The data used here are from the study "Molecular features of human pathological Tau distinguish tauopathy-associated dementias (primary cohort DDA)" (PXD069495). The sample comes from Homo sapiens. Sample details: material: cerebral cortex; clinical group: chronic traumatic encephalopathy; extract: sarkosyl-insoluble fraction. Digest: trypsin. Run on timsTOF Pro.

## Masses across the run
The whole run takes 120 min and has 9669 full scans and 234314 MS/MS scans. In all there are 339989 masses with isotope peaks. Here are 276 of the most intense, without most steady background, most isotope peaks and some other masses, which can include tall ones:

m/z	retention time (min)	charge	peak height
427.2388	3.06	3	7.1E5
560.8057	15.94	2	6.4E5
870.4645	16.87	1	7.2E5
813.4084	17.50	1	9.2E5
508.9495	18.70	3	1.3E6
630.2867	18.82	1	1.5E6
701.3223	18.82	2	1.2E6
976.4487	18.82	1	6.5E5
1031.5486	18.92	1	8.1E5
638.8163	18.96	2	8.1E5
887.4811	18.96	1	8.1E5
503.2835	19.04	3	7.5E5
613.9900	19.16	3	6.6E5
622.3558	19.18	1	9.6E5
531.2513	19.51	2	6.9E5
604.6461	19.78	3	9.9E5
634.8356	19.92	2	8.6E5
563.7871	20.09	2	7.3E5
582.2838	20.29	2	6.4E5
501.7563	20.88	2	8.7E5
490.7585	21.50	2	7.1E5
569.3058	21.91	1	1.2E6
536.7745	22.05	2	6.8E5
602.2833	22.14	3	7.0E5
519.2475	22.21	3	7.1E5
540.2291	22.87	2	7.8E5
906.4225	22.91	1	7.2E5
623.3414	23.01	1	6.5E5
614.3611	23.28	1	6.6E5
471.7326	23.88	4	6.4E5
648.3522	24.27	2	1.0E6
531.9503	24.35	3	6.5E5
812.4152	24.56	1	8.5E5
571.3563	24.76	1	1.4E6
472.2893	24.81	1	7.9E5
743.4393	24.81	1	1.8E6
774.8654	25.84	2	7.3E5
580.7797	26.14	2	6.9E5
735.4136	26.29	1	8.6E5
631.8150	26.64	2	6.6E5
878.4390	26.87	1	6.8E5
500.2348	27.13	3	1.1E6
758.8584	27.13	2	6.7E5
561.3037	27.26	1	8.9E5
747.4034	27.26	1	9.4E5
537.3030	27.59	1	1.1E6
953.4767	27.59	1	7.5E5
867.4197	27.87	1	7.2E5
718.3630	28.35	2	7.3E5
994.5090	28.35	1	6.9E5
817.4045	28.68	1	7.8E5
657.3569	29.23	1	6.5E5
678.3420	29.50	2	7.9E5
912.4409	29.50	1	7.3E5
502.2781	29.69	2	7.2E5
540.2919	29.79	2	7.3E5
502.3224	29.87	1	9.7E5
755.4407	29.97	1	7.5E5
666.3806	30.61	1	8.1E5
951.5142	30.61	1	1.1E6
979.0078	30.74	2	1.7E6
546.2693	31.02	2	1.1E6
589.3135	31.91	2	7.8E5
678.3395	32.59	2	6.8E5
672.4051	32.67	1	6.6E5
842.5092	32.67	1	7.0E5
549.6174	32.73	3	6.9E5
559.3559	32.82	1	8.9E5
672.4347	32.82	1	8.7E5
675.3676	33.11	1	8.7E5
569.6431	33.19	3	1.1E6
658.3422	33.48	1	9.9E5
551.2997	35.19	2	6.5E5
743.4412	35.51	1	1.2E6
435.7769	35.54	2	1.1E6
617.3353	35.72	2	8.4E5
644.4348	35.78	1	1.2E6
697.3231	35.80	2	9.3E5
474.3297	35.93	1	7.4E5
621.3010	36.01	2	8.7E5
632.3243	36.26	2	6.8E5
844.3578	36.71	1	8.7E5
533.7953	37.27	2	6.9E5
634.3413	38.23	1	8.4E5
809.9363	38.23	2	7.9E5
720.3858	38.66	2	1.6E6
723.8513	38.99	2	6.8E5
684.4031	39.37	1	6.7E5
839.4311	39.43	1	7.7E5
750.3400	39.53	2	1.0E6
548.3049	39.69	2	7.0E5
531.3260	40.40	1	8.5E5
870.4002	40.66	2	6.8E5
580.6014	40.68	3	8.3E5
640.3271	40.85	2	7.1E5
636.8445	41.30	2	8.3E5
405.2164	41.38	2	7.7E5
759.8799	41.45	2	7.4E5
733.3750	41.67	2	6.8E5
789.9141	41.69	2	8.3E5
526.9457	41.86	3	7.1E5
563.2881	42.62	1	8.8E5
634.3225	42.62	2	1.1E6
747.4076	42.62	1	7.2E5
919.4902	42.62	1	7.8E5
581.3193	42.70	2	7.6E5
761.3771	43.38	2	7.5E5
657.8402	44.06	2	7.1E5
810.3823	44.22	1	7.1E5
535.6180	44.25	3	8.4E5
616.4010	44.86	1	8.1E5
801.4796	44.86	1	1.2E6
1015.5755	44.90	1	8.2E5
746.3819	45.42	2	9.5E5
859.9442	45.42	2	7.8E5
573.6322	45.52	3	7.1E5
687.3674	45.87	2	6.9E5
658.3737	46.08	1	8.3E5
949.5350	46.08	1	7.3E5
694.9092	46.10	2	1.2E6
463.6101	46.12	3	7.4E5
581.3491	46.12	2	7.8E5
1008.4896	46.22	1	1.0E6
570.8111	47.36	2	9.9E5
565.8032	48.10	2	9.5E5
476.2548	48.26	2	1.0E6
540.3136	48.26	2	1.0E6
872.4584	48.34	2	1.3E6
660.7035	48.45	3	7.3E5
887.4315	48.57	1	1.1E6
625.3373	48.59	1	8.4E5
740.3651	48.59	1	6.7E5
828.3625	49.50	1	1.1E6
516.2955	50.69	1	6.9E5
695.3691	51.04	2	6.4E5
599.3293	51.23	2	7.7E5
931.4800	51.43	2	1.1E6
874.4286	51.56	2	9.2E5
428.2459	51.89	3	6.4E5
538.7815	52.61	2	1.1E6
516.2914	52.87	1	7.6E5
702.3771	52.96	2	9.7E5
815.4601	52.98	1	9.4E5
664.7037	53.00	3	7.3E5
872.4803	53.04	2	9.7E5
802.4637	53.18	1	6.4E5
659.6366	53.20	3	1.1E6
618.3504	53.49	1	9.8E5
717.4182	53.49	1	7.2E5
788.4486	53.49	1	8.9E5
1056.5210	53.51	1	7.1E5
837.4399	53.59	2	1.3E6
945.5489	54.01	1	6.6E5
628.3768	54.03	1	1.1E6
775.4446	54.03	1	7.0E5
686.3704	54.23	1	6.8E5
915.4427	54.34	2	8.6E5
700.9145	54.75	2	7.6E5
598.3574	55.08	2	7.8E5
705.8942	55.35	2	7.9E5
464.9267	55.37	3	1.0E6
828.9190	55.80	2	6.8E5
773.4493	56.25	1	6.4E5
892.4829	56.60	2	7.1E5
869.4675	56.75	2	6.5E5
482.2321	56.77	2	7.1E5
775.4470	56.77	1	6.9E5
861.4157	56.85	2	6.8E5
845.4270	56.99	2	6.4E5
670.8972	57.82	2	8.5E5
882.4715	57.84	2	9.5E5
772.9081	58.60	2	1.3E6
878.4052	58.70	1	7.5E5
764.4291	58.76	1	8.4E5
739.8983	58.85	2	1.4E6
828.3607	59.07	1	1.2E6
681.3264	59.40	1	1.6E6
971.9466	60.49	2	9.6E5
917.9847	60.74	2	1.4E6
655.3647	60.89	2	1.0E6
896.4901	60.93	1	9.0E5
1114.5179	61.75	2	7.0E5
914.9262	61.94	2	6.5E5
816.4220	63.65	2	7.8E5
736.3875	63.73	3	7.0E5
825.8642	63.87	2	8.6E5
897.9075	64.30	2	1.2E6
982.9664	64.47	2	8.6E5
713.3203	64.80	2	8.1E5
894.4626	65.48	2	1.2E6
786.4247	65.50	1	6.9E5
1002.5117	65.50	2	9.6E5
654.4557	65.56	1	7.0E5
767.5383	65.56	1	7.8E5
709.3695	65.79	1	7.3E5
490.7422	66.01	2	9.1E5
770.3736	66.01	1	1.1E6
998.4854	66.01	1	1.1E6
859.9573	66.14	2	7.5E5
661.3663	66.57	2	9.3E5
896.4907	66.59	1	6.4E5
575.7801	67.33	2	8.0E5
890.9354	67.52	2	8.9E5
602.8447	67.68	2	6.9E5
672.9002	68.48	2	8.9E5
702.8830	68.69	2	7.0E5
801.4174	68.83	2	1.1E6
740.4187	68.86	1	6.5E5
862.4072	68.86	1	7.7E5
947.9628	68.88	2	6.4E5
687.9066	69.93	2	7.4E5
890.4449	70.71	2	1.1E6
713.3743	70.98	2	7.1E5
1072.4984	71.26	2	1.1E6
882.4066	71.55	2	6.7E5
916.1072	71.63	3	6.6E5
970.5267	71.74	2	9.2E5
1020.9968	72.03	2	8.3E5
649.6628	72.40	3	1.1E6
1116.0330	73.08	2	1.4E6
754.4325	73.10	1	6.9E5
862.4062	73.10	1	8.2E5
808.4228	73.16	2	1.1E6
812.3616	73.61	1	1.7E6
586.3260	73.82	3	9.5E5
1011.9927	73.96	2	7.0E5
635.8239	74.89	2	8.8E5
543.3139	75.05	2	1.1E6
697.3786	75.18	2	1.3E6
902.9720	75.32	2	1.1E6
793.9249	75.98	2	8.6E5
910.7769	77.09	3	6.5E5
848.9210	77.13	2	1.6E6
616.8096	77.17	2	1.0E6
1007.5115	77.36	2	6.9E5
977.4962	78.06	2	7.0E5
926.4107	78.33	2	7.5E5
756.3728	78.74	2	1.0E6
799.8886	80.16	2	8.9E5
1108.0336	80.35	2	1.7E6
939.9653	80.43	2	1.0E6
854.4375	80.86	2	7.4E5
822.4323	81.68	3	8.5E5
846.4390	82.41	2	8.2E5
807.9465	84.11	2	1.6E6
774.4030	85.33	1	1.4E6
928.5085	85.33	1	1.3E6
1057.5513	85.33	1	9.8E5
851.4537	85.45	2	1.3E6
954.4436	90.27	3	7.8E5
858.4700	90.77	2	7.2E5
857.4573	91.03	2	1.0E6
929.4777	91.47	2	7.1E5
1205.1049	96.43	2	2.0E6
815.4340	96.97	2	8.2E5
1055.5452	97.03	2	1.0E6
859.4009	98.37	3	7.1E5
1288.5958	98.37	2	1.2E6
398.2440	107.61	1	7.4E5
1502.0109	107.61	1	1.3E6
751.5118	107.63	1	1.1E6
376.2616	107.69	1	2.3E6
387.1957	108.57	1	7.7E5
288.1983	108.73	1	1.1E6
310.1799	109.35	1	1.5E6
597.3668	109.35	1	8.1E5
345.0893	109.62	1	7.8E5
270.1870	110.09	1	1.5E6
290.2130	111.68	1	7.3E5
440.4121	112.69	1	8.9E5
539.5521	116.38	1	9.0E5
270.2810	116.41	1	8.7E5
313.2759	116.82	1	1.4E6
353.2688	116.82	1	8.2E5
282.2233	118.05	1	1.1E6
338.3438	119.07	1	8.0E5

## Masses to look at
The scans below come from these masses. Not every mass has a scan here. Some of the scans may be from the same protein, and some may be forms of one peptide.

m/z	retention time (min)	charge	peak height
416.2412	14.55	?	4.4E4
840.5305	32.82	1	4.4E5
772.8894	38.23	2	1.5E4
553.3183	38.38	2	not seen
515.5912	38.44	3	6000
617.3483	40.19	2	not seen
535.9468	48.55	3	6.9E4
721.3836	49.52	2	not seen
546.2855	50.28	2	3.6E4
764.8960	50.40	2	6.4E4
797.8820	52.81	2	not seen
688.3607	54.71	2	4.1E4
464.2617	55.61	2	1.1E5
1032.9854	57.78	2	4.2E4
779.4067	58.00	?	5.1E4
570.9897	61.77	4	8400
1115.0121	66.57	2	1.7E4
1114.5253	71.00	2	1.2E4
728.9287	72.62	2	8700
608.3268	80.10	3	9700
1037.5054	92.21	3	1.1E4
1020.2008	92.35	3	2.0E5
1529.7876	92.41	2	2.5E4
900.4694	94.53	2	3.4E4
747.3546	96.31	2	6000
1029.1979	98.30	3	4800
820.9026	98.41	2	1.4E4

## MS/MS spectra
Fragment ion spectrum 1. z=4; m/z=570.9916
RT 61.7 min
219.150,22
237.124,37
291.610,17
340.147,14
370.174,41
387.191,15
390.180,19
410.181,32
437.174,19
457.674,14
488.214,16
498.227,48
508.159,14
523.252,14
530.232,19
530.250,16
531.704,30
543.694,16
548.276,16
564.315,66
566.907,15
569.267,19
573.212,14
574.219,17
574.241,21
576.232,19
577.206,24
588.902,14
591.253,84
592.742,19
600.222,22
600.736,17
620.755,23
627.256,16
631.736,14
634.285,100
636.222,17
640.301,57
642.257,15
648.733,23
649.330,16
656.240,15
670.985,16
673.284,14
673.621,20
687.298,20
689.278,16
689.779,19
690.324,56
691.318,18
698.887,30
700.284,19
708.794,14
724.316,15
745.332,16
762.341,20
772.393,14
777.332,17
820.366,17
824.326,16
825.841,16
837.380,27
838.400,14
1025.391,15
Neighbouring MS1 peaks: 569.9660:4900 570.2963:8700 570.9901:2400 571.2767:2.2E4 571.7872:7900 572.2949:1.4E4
Proposed sequence: YTPSGQAGAAASESLFVSNHAY, carrying an iron(III) ion in place of three protons (+52.911 Da) at an undetermined site [40%]
What each peak is: 237.124: a2; 370.174: int PSGQ; 390.180: y3; 410.181: int SNHA; 488.214: b5-H2O; 574.219: y5-NH3; 591.253: y5; 634.285: b6; 673.284: y6-NH3; 687.298: b7-H2O; 689.278: y12++; 689.779: y12++ isotope; 690.324: y6; 762.341: b8; 820.366: y7-NH3; 824.326: y16++; 837.380: y7

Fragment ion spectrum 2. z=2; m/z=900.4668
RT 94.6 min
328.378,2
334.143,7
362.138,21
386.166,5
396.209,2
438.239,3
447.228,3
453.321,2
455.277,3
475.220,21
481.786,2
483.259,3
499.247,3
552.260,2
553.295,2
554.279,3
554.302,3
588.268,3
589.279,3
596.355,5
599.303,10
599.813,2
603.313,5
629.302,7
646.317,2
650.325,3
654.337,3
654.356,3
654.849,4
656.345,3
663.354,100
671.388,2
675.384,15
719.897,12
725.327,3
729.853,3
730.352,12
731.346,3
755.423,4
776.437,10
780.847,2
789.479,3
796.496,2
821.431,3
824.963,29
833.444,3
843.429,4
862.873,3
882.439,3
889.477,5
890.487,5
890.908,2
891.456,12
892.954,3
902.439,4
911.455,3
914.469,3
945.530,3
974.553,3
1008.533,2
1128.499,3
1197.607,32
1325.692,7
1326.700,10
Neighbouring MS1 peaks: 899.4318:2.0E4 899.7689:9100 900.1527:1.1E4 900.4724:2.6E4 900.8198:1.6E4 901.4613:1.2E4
Proposed sequence: C[Trioxidation]PLLKPWALTFSYGR [90%]
What each peak is: 334.143: a3; 362.138: b3; 447.228: a4; 475.220: b4; 599.303: y10++; 603.313: b5; 629.302: y5; 654.356: y11-H2O++; 654.849: y11-NH3++; 663.354: y11++; 719.897: y12++; 730.352: y6; 776.437: y13++; 824.963: y14++; 843.429: y7; 891.456: prec-H2O++; 914.469: y8; 1197.607: y10; 1325.692: y11; 1326.700: y11 isotope

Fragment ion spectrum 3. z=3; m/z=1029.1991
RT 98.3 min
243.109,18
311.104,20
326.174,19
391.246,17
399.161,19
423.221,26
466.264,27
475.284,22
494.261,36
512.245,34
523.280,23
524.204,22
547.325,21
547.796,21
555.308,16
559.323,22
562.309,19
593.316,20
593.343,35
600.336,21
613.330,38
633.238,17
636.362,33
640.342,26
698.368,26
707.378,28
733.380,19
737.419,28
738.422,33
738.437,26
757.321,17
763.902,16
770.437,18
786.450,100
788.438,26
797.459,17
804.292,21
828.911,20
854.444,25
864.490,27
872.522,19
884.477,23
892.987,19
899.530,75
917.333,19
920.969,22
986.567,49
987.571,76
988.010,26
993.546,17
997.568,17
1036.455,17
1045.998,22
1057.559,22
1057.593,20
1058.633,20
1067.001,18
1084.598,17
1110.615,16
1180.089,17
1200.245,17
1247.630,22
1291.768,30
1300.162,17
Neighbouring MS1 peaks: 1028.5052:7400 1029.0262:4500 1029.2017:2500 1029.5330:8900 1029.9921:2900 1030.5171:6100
Proposed sequence: [Formyl]-TVPPAVTGITFLSGGQSEEEASINLNAINK [40%]
What each peak is: 243.109: int GGQ; 326.174: b3; 423.221: b4; 466.264: a5; 494.261: b5; 559.323: y5; 733.380: b8-H2O; 786.450: y7; 864.490: b9; 899.530: y8; 986.567: y9; 1057.593: y10

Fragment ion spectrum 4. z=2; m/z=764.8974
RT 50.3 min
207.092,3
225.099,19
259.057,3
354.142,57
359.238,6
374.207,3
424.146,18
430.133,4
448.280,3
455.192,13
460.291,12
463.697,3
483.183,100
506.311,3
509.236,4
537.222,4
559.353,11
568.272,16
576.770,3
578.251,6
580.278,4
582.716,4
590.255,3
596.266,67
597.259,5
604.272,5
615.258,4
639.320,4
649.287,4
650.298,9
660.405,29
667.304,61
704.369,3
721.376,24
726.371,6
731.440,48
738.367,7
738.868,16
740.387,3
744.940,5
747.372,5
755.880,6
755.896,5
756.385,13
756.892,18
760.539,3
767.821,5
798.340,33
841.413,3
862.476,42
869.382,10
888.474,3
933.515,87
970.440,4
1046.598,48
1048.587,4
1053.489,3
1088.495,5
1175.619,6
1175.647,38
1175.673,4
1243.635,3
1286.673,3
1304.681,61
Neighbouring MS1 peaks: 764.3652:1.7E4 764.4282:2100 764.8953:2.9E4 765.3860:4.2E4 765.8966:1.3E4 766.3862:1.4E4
Proposed sequence: SHEEIAMATVTALR [99%]
What each peak is: 225.099: b2; 354.142: b3; 359.238: y3; 460.291: y4; 483.183: b4; 509.236: int HEEI; 559.353: y5; 568.272: a5; 576.770: b11-H2O++; 578.251: b5-H2O; 596.266: b5; 649.287: b6-H2O; 660.405: y6; 667.304: b6; 721.376: y13++; 731.440: y7; 755.880: prec-H2O++; 756.385: prec-NH3++; 756.892: prec-NH3++ isotope; 798.340: b7; 862.476: y8; 869.382: b8; 933.515: y9; 970.440: b9; 1046.598: y10; 1175.647: y11; 1286.673: y12-H2O; 1304.681: y12

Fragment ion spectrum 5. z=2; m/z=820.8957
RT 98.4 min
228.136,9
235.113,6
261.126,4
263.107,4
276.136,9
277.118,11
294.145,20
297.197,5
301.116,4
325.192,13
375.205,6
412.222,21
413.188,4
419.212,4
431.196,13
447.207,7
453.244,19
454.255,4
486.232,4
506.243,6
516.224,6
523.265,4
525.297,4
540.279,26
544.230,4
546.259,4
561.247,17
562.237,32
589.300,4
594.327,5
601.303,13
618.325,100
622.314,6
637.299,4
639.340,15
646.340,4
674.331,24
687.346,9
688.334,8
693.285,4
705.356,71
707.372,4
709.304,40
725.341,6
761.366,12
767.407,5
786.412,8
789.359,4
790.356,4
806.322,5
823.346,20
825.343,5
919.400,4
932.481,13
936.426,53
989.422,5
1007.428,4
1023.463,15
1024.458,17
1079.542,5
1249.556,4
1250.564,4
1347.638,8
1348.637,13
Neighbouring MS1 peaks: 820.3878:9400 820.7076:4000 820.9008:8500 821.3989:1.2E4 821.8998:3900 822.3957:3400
Proposed sequence: FDPAMFNISPGAVQF [99%]
What each peak is: 228.136: int NI; 263.107: b2; 276.136: y2-H2O; 277.118: y2-NH3; 294.145: y2; 375.205: y3-H2O; 412.222: int NISP; 413.188: b4-H2O; 431.196: b4; 447.207: int PAMF; 453.244: int PGAVQ; 506.243: int MFNI; 544.230: b5-H2O; 561.247: int PAMFN; 562.237: b5; 601.303: y6-NH3; 618.325: y6; 674.331: int PAMFNI; 687.346: y7-H2O; 688.334: y7-NH3; 705.356: y7; 709.304: b6; 806.322: b7-NH3; 823.346: b7; 919.400: b8-NH3; 932.481: y9; 936.426: b8; 1023.463: b9; 1024.458: b9 isotope; 1079.542: y10; 1347.638: b13

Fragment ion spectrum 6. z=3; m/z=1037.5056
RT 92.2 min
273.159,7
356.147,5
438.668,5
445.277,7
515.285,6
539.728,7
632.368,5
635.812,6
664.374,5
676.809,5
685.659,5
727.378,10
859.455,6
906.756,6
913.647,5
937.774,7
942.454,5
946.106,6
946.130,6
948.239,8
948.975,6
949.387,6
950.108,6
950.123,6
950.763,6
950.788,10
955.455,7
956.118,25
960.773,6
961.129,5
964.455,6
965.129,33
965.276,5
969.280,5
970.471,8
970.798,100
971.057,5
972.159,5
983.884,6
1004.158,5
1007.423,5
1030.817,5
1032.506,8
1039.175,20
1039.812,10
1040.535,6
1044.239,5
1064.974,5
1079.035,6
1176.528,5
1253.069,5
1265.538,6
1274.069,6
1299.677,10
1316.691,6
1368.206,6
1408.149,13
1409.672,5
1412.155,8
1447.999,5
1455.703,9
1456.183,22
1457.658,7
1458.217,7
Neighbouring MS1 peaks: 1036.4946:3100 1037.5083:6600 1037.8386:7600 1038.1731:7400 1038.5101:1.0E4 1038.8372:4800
Proposed sequence: TVPPAVTGITFLSGGQSEEEASINLNAINK, carrying an iron(III) ion in place of three protons (+52.911 Da) at an undetermined site [40%]
What each peak is: 445.277: y4; 970.798: y28+++; 1455.703: y28++

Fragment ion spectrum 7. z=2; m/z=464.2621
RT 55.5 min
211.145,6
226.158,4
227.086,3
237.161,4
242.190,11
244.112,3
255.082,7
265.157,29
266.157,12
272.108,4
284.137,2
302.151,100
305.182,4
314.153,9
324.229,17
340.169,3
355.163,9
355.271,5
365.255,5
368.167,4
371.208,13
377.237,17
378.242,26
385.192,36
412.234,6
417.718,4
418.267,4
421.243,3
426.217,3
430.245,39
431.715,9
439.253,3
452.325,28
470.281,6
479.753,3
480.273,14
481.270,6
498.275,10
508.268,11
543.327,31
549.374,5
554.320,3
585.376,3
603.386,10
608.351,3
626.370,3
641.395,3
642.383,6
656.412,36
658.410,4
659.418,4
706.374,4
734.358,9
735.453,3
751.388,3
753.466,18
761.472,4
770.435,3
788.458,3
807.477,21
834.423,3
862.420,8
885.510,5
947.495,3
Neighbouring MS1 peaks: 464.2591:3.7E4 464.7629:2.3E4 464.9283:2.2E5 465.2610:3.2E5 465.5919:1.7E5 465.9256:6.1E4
Proposed sequence: C[Propionamide]PLLKPW [98%]
What each peak is: 211.145: int PL; 244.112: a2; 272.108: b2; 284.137: y2-H2O; 302.151: y2; 324.229: int PLL; 355.271: int LLK; 377.237: y6++; 385.192: b3; 412.234: y3-H2O; 430.245: y3; 452.325: int PLLK; 470.281: a4; 498.275: b4; 543.327: y4; 549.374: int PLLKP; 626.370: b5; 656.412: y5; 753.466: y6

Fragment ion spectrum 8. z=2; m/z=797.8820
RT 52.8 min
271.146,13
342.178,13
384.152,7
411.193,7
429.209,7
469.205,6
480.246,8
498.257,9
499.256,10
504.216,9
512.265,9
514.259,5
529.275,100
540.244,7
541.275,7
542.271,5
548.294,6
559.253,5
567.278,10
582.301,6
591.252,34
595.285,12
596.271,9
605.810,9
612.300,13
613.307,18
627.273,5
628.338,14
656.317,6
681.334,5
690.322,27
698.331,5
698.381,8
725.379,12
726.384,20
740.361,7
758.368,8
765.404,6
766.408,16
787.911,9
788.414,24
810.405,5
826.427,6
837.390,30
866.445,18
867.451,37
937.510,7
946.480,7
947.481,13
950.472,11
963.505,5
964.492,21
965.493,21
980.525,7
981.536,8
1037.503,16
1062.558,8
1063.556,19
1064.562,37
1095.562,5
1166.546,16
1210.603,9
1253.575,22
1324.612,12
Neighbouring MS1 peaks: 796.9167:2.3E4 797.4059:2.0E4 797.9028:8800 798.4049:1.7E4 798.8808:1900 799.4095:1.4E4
Proposed sequence: AGAAASESLFVSNHAY [99%]
What each peak is: 342.178: b5; 411.193: b6-H2O; 429.209: b6; 504.216: y4; 540.244: b7-H2O; 591.252: y5; 627.273: b8-H2O; 690.322: y6; 698.331: y13++; 740.361: b9-H2O; 758.368: b9; 837.390: y7; 950.472: y8; 1037.503: y9; 1166.546: y10; 1253.575: y11; 1324.612: y12

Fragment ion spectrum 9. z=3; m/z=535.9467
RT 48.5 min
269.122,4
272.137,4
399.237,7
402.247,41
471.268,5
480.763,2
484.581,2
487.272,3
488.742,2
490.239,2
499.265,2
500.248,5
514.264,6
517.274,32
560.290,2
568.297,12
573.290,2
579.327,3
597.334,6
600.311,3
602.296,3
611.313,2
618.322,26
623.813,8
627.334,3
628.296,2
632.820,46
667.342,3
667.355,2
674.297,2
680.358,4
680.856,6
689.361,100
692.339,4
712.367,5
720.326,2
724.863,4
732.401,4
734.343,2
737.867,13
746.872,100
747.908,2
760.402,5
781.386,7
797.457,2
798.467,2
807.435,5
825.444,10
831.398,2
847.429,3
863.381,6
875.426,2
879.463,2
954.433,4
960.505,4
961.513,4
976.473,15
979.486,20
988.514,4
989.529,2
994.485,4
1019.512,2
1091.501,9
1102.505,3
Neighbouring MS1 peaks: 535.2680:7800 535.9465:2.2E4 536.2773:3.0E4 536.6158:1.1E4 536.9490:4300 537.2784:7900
Proposed sequence: not identified

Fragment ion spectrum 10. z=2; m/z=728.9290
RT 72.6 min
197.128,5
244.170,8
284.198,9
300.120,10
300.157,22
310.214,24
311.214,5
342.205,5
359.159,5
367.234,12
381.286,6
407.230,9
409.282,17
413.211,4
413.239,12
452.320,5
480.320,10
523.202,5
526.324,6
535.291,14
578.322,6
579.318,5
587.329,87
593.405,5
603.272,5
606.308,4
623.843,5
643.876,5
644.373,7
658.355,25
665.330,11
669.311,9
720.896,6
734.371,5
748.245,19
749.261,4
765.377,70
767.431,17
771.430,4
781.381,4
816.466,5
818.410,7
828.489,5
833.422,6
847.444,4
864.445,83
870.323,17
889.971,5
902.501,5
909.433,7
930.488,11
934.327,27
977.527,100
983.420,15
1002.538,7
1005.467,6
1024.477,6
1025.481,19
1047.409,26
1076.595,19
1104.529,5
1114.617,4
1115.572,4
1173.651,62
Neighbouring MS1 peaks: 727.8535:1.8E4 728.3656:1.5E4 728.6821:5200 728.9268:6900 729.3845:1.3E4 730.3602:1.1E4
Proposed sequence: LGIPVIVTEQYPK [99%]
What each peak is: 197.128: int PV; 244.170: y2; 284.198: b3; 310.214: int IPV; 359.159: int TEQ; 367.234: int GIPV; 407.230: y3; 409.282: int PVIV; 480.320: b5; 535.291: y4; 578.322: y10-H2O++; 587.329: y10++; 593.405: b6; 643.876: y11++; 644.373: y11++ isotope; 765.377: y6; 864.445: y7; 977.527: y8; 1076.595: y9; 1173.651: y10

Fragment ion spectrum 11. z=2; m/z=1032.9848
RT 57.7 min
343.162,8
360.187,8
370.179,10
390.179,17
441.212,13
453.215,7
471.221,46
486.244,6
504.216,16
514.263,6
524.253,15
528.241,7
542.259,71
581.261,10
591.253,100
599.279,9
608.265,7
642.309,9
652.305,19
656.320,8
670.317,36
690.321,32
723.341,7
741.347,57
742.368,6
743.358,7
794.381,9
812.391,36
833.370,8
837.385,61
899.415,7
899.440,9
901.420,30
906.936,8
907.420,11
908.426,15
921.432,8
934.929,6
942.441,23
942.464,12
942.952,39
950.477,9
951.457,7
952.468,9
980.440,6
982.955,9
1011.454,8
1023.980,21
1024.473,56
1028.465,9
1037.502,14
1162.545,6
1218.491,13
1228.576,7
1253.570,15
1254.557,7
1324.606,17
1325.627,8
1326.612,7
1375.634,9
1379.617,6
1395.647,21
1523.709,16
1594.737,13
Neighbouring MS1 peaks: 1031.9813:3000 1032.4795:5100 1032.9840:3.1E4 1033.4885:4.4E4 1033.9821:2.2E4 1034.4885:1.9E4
Relative to scan 8, the neutral mass is about 470.21 Da heavier. The peaks in common include that scan's y4, y5, y6, y7, y8, y9, y11 and y12. Moved by the same mass: scan 8's b5 to 812.391 (b10 here), b6 to 899.415 (b11 here), b9 to 1228.576 (b14 here).
Proposed sequence: TPSGQAGAAASESLFVSNHAY [99%]
What each peak is: 343.162: b4; 390.179: y3; 453.215: b5-H2O; 471.221: b5; 504.216: y4; 514.263: a6; 524.253: b6-H2O; 542.259: b6; 581.261: b7-H2O; 591.253: y5; 599.279: b7; 652.305: b8-H2O; 670.317: b8; 690.321: y6; 723.341: b9-H2O; 741.347: b9; 794.381: b10-H2O; 812.391: b10; 837.385: y7; 899.415: b11; 906.936: b19++; 942.441: b20++; 950.477: y8; 1011.454: b12-NH3; 1023.980: prec-H2O++; 1024.473: prec-NH3++; 1028.465: b12; 1037.502: y9; 1228.576: b14; 1253.570: y11; 1324.606: y12; 1375.634: b15; 1395.647: y13; 1523.709: y15; 1594.737: y16

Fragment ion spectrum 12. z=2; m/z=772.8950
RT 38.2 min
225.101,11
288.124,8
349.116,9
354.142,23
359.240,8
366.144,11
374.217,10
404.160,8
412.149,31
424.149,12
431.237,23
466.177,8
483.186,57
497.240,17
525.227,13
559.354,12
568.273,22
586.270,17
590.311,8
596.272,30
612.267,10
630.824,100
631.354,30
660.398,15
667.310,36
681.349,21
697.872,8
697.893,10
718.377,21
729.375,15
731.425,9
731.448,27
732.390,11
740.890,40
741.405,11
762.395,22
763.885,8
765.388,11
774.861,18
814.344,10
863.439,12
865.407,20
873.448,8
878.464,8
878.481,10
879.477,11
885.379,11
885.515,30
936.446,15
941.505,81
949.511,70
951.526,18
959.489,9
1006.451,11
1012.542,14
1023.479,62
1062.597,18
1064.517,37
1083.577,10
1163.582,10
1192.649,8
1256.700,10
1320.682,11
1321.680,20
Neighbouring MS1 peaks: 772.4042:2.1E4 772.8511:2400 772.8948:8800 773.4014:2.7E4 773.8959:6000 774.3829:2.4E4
Compared with scan 4, the neutral mass is about 16.00 Da heavier. Recurring here: that scan's b3, b4, b5, b6, y3, y5, y6 and y7. Moved by the same mass: scan 4's b7 to 814.344, b8 to 885.379, y8 to 878.481, y9 to 949.511, y10 to 1062.597.
Proposed sequence: SHEEIAM[Oxidation]ATVTALR [99%]
What each peak is: 225.101: b2; 354.142: b3; 359.240: y3; 431.237: y8-NH3++; 483.186: b4; 559.354: y5; 568.273: a5; 596.272: b5; 660.398: y6; 667.310: b6; 729.375: y13++; 731.448: y7; 740.890: prec-CH4SO++; 763.885: prec-H2O++; 814.344: b7; 878.481: y8; 879.477: y8 isotope; 885.379: b8; 885.515: y9-CH4SO; 949.511: y9; 1062.597: y10; 1320.682: y12

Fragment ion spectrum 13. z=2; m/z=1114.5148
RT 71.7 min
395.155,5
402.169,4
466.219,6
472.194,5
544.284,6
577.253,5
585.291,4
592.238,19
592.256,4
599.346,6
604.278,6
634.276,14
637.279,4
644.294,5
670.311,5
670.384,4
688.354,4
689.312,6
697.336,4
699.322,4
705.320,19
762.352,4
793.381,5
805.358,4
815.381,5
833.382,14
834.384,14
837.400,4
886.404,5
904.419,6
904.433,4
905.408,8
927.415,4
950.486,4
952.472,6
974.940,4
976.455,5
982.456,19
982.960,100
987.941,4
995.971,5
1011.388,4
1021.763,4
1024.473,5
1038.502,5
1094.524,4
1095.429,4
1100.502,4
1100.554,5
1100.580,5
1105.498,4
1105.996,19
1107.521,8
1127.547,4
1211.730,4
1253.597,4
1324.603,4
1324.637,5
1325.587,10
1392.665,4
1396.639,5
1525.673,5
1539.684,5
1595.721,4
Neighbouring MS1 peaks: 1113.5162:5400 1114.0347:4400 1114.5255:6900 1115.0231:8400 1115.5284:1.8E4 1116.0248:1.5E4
Relative to scan 11, this peptide measures about 163.06 Da heavier. Shared peaks include scan 11's y7, y8, y11 and y12. Moved by the same mass: that scan's b5 to 634.276 (b6 here), b6 to 705.320 (b7 here), b7 to 762.352 (b8 here), b8 to 833.382 (b9 here), b9 to 904.419 (b10 here).
Proposed sequence: YTPSGQAGAAASESLFVSNHAY [90%]
What each peak is: 634.276: b6; 689.312: y13-H2O++; 705.320: b7; 762.352: b8; 815.381: b9-H2O; 833.382: b9; 834.384: b9 isotope; 837.400: y7; 886.404: b10-H2O; 904.419: b10; 950.486: y8; 982.456: y20++; 1024.473: y21-NH3++; 1105.498: prec-H2O++; 1105.996: prec-NH3++; 1253.597: y11; 1324.603: y12

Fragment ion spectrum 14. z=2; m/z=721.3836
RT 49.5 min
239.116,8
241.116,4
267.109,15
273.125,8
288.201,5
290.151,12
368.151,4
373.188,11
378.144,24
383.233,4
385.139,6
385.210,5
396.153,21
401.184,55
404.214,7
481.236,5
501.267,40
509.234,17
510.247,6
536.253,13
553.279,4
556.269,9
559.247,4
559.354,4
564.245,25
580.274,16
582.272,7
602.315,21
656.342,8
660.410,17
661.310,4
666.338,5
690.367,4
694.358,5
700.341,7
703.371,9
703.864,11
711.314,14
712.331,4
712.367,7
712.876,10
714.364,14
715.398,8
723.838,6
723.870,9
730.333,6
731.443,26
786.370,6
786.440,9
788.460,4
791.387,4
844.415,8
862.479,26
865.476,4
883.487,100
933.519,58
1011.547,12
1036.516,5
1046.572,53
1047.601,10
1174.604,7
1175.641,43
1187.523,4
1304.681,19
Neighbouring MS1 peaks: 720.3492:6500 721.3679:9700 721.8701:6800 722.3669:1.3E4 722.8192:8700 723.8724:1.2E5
Relative to scan 4, the neutral mass is about 87.03 Da lighter. Recurring here: scan 4's y5, y6, y7, y8, y9, y11 and y12. Moved by the same mass: scan 4's b3 to 267.109 (b2 here), b4 to 396.153 (b3 here), b5 to 509.234 (b4 here), b6 to 580.274 (b5 here), b7 to 711.314 (b6 here).
Proposed sequence: HEEIAMATVTALR [99%]
What each peak is: 239.116: a2; 267.109: b2; 288.201: y2; 368.151: a3; 378.144: b3-H2O; 396.153: b3; 509.234: b4; 559.354: y5; 580.274: b5; 660.410: y6; 711.314: b6; 712.367: prec-H2O++; 712.876: prec-NH3++; 731.443: y7; 862.479: y8; 933.519: y9; 1175.641: y11; 1304.681: y12

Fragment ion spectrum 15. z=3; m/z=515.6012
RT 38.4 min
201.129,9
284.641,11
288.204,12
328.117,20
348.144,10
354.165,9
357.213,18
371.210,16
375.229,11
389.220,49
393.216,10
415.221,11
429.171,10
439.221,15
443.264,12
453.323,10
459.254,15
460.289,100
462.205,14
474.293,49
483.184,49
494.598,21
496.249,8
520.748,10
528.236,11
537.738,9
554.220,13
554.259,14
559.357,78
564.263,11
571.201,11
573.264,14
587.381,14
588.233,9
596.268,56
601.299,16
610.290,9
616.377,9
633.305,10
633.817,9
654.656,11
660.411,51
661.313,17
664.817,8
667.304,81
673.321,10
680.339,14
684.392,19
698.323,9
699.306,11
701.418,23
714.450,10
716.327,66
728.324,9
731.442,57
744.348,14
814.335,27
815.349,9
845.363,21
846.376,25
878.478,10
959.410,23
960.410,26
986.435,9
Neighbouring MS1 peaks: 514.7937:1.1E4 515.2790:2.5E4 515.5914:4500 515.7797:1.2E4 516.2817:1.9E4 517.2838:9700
Same neutral mass as scan 12, in a different charge state and at about the same time. Recurring here: that scan's b4, b5, b6, b7, y5, y6, y7 and y8.
Proposed sequence: SHEEIAM[Oxidation]ATVTALR [99%]
What each peak is: 288.204: y2; 443.264: y4-NH3; 460.289: y4; 483.184: b4; 559.357: y5; 596.268: b5; 660.411: y6; 667.304: b6; 731.442: y7; 814.335: b7; 878.478: y8; 986.435: b9

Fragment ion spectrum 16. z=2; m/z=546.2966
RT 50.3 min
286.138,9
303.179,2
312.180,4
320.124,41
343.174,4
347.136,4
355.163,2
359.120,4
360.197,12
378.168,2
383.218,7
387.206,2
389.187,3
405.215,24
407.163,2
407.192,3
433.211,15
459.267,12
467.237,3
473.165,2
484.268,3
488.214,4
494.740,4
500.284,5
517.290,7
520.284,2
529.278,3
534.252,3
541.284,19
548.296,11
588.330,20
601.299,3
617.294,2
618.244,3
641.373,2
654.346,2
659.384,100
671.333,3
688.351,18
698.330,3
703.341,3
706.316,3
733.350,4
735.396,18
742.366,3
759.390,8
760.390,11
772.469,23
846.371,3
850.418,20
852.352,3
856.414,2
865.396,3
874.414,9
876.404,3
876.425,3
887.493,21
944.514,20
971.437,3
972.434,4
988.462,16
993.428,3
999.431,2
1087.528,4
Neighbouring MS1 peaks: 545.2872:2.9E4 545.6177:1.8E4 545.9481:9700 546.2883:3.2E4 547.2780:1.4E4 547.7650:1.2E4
Proposed sequence: FGDIISVGQR [99%]
What each peak is: 286.138: int GDI; 303.179: y2; 320.124: b3; 343.174: y3-NH3; 360.197: y3; 405.215: a4; 433.211: b4; 459.267: y4; 529.278: y5-NH3; 641.373: y6-H2O; 659.384: y6; 772.469: y7; 887.493: y8; 944.514: y9

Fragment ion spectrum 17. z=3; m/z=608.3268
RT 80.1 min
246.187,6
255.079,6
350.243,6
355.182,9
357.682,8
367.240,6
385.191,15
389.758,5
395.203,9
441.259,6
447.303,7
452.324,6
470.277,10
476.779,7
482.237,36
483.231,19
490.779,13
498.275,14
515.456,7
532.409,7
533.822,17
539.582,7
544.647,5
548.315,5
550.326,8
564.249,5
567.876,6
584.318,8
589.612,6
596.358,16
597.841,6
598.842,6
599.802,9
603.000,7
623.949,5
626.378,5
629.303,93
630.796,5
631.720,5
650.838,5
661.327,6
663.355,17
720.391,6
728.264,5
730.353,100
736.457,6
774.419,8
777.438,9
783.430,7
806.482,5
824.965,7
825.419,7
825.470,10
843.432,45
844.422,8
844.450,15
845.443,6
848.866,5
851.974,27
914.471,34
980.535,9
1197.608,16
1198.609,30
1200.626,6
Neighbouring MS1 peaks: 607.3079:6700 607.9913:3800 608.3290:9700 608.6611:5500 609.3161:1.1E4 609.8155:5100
Against scan 2, the neutral mass is about 23.04 Da heavier. The peaks in common include that scan's y5, y6, y7, y8, y10, y11++ and y14++.
Proposed sequence: C[Propionamide]PLLKPWALTFSYGR [99%]
What each peak is: 385.191: b3; 395.203: y3; 452.324: int PLLK; 470.277: a4; 482.237: y4; 490.779: b8++; 498.275: b4; 597.841: b10++; 629.303: y5; 663.355: y11++; 730.353: y6; 824.965: y14++; 825.419: y7-H2O; 825.470: y14++ isotope; 843.432: y7; 914.471: y8; 980.535: b8; 1197.608: y10

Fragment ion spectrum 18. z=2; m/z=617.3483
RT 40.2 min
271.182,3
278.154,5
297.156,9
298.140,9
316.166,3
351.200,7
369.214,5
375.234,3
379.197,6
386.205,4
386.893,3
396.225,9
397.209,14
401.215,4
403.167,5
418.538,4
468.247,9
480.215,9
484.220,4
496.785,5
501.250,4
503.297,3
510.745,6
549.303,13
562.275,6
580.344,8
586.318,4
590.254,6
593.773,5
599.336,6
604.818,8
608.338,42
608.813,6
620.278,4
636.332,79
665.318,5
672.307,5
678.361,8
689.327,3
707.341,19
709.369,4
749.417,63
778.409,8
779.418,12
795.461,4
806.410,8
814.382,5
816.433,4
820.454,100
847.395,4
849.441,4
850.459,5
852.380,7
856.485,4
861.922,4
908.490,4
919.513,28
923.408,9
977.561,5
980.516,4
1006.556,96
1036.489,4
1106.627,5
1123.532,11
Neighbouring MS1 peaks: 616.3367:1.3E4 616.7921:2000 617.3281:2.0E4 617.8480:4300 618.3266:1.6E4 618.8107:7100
Proposed sequence: QVSVALSSSSIR [99%]
What each peak is: 297.156: b3-H2O; 298.140: b3-NH3; 375.234: y3; 396.225: b4-H2O; 397.209: b4-NH3; 468.247: b5-NH3; 549.303: y5; 580.344: b6-H2O; 608.338: prec-H2O++; 636.332: y6; 749.417: y7; 820.454: y8; 919.513: y9; 1006.556: y10

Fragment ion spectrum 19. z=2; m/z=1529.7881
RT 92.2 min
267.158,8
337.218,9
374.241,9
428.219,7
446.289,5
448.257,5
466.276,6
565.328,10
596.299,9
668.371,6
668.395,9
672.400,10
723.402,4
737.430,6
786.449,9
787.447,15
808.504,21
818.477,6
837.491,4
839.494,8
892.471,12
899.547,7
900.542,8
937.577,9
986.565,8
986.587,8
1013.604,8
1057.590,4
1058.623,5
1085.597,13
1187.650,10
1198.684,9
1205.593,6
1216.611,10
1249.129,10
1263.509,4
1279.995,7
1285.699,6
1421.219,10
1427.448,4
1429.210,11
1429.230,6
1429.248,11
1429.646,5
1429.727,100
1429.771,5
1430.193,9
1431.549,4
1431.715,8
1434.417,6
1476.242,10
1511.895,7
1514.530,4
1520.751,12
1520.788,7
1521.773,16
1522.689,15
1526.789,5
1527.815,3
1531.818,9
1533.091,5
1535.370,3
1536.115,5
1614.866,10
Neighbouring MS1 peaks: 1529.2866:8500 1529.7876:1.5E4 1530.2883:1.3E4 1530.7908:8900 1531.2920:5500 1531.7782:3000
Proposed sequence: no confident match

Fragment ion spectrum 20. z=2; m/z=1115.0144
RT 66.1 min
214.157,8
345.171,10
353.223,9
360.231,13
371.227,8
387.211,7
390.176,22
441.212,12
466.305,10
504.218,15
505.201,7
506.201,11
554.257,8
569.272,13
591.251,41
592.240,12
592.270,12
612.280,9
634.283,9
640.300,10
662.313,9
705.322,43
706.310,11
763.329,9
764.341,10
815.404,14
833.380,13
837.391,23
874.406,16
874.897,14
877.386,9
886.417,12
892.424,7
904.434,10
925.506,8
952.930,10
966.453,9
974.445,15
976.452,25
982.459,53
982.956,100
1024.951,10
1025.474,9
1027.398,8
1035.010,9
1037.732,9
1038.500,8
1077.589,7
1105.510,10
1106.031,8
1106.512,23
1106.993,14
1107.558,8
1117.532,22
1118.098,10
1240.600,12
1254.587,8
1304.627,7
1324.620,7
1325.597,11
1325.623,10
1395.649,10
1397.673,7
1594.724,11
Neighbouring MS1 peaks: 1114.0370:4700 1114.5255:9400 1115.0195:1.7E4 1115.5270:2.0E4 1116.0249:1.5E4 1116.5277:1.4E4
Proposed sequence: YTPSGQAGAAASESLFVSNHAY at M+1 [80%]
What each peak is: 390.176: y3; 441.212: int PSGQA; 504.218: y4; 591.251: y5; 634.283: b6; 705.322: b7; 833.380: b9; 837.391: y7; 886.417: b10-H2O; 982.459: y20++; 982.956: y20++ isotope; 1105.510: prec-H2O++; 1324.620: y12; 1325.623: y12 isotope; 1395.649: y13; 1594.724: y16

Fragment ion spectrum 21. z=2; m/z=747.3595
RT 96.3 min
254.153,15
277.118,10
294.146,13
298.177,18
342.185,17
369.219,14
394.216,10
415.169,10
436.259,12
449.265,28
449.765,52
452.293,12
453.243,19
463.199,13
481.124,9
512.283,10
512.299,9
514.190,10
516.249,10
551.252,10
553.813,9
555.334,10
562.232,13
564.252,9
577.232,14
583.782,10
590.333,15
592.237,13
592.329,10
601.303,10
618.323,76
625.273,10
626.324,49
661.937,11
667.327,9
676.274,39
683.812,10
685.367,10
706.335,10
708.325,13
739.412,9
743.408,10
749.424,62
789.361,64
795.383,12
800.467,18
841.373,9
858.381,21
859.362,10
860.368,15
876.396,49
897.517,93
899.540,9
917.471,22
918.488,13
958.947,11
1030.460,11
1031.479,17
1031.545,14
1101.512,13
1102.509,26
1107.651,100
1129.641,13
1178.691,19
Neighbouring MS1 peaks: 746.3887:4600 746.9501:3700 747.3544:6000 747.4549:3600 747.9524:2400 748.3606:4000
Relative to scan 5, the neutral mass is about 147.07 Da lighter. Recurring here: scan 5's y2 and y6. Moved by the same mass: that scan's b5 to 415.169 (b4 here), b6 to 562.232 (b5 here), b7 to 676.274 (b6 here), b8 to 789.361 (b7 here), b9 to 876.396 (b8 here).
Proposed sequence: DPAMFNISPGAVQF [99%]
What each peak is: 277.118: y2-NH3; 294.146: y2; 298.177: int ISP; 415.169: b4; 453.243: int PGAVQ; 562.232: b5; 601.303: y6-NH3; 618.323: y6; 676.274: b6; 789.361: b7; 858.381: b8-H2O; 859.362: b8-NH3; 876.396: b8; 1030.460: b10; 1101.512: b11

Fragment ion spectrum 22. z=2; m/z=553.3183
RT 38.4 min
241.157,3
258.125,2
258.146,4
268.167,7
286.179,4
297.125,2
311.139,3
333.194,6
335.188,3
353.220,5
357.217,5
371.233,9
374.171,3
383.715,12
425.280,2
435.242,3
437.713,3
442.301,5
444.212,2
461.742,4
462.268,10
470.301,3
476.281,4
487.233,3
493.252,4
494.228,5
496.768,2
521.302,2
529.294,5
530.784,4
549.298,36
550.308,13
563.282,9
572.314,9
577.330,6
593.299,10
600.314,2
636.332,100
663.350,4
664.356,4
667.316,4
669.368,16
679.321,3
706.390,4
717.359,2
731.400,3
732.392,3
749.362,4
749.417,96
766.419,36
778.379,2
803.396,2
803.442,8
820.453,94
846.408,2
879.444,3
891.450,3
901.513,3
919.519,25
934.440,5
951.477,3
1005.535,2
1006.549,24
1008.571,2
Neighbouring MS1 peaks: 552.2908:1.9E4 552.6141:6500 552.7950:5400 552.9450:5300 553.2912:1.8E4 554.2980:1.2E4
Compared with scan 18, this peptide measures about 128.06 Da lighter. The peaks in common include that scan's y5, y6, y7, y8, y9 and y10.
Proposed sequence: VSVALSSSSIR [99%]
What each peak is: 258.146: int SVA; 268.167: b3-H2O; 286.179: b3; 357.217: b4; 442.301: a5; 462.268: y4; 470.301: b5; 549.298: y5; 636.332: y6; 731.400: b8; 732.392: y7-NH3; 749.417: y7; 820.453: y8; 901.513: y9-H2O; 919.519: y9; 1006.549: y10

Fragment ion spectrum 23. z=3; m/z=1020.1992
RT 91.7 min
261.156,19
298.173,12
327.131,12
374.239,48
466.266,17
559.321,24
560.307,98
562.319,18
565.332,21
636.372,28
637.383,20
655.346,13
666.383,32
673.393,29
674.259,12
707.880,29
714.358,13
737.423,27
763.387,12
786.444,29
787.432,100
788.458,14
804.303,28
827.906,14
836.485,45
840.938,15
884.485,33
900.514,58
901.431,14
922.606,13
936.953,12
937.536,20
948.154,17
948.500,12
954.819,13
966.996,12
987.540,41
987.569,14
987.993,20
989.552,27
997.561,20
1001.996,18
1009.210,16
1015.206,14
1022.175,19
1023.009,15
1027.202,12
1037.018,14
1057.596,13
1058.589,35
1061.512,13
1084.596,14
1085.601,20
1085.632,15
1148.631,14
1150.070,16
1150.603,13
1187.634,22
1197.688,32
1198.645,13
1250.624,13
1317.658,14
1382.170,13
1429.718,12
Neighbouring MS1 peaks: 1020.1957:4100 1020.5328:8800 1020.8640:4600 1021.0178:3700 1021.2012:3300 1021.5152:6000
Proposed sequence: TVPPAVTGITFLSGGQSEEEASINLN[Deamidated]AINK [90%]; TVPPAVTGITFLSGGQSEEEASIN[Deamidated]LNAINK [10%]
What each peak is, taking the likeliest candidate: 261.156: y2; 298.173: b3; 374.239: y3; 466.266: b5; 560.307: y5; 565.332: b6; 666.383: b7; 673.393: y6; 714.358: y13-H2O++; 787.432: y7; 836.485: b9; 900.514: y8; 937.536: b10; 987.540: y9; 987.993: y19++; 1058.589: y10; 1061.512: y20++; 1084.596: b11; 1187.634: y11; 1197.688: b12; 1429.718: y28++

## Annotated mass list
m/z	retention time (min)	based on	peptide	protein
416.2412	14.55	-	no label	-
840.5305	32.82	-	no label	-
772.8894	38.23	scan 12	SHEEIAM[Oxidation]ATVTALR	ALDOA
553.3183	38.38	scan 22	VSVALSSSSIR	NUDCD3
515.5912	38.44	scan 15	SHEEIAM[Oxidation]ATVTALR	ALDOA
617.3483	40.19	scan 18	QVSVALSSSSIR	NUDCD3
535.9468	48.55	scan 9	no label	-
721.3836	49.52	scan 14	HEEIAMATVTALR	ALDOA
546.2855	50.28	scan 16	FGDIISVGQR	ISOC1
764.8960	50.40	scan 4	SHEEIAMATVTALR	ALDOA
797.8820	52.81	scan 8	AGAAASESLFVSNHAY	ALDOA
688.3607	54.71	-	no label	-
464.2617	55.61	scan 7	C[Propionamide]PLLKPW	ALDOA
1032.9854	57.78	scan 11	TPSGQAGAAASESLFVSNHAY	ALDOA
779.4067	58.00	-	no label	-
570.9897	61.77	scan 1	YTPSGQAGAAASESLFVSNHAY, carrying an iron(III) ion in place of three protons (+52.911 Da) at an undetermined site (only a guess)	ALDOA, if the peptide is right
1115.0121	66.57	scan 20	YTPSGQAGAAASESLFVSNHAY at M+1 (uncertain)	ALDOA, if the peptide is right
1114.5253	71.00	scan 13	YTPSGQAGAAASESLFVSNHAY	ALDOA
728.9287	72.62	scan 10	LGIPVIVTEQYPK	ISOC1
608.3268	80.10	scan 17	C[Propionamide]PLLKPWALTFSYGR	ALDOA
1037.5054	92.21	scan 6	TVPPAVTGITFLSGGQSEEEASINLNAINK and an iron(III) ion in place of three protons (+52.911 Da), position not fixed by the fragments (only a guess)	ALDOA, if the peptide is right
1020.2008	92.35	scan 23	TVPPAVTGITFLSGGQSEEEASINLN[Deamidated]AINK (site uncertain)	ALDOA
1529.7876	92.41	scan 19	no label	-
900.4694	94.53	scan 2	C[Trioxidation]PLLKPWALTFSYGR	ALDOA
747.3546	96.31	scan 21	DPAMFNISPGAVQF	NUDCD3
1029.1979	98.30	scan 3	[Formyl]-TVPPAVTGITFLSGGQSEEEASINLNAINK (only a guess)	ALDOA, if the peptide is right
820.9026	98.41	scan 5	FDPAMFNISPGAVQF	NUDCD3

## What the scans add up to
- Scans 2, 4, 7, 8, 11, 12, 13, 14, 15, 17 and 23: 8 peptides of Fructose-bisphosphate aldolase A (ALDOA, P04075). These scans cover residues 245-258, 260-304 and 343-364 of its 364 residues. Scans 1, 3, 6 and 20 may belong here too.
- Scans 5, 18, 21 and 22: 4 peptides of NudC domain-containing protein 3 (NUDCD3, Q8IVD9). These scans cover residues 214-225 and 347-361 of its 361 residues.
- Scans 10 and 16: 2 peptides of Isochorismatase domain-containing protein 1 (ISOC1, Q96CN7). These scans cover residues 133-142 and 150-162 of its 298 residues.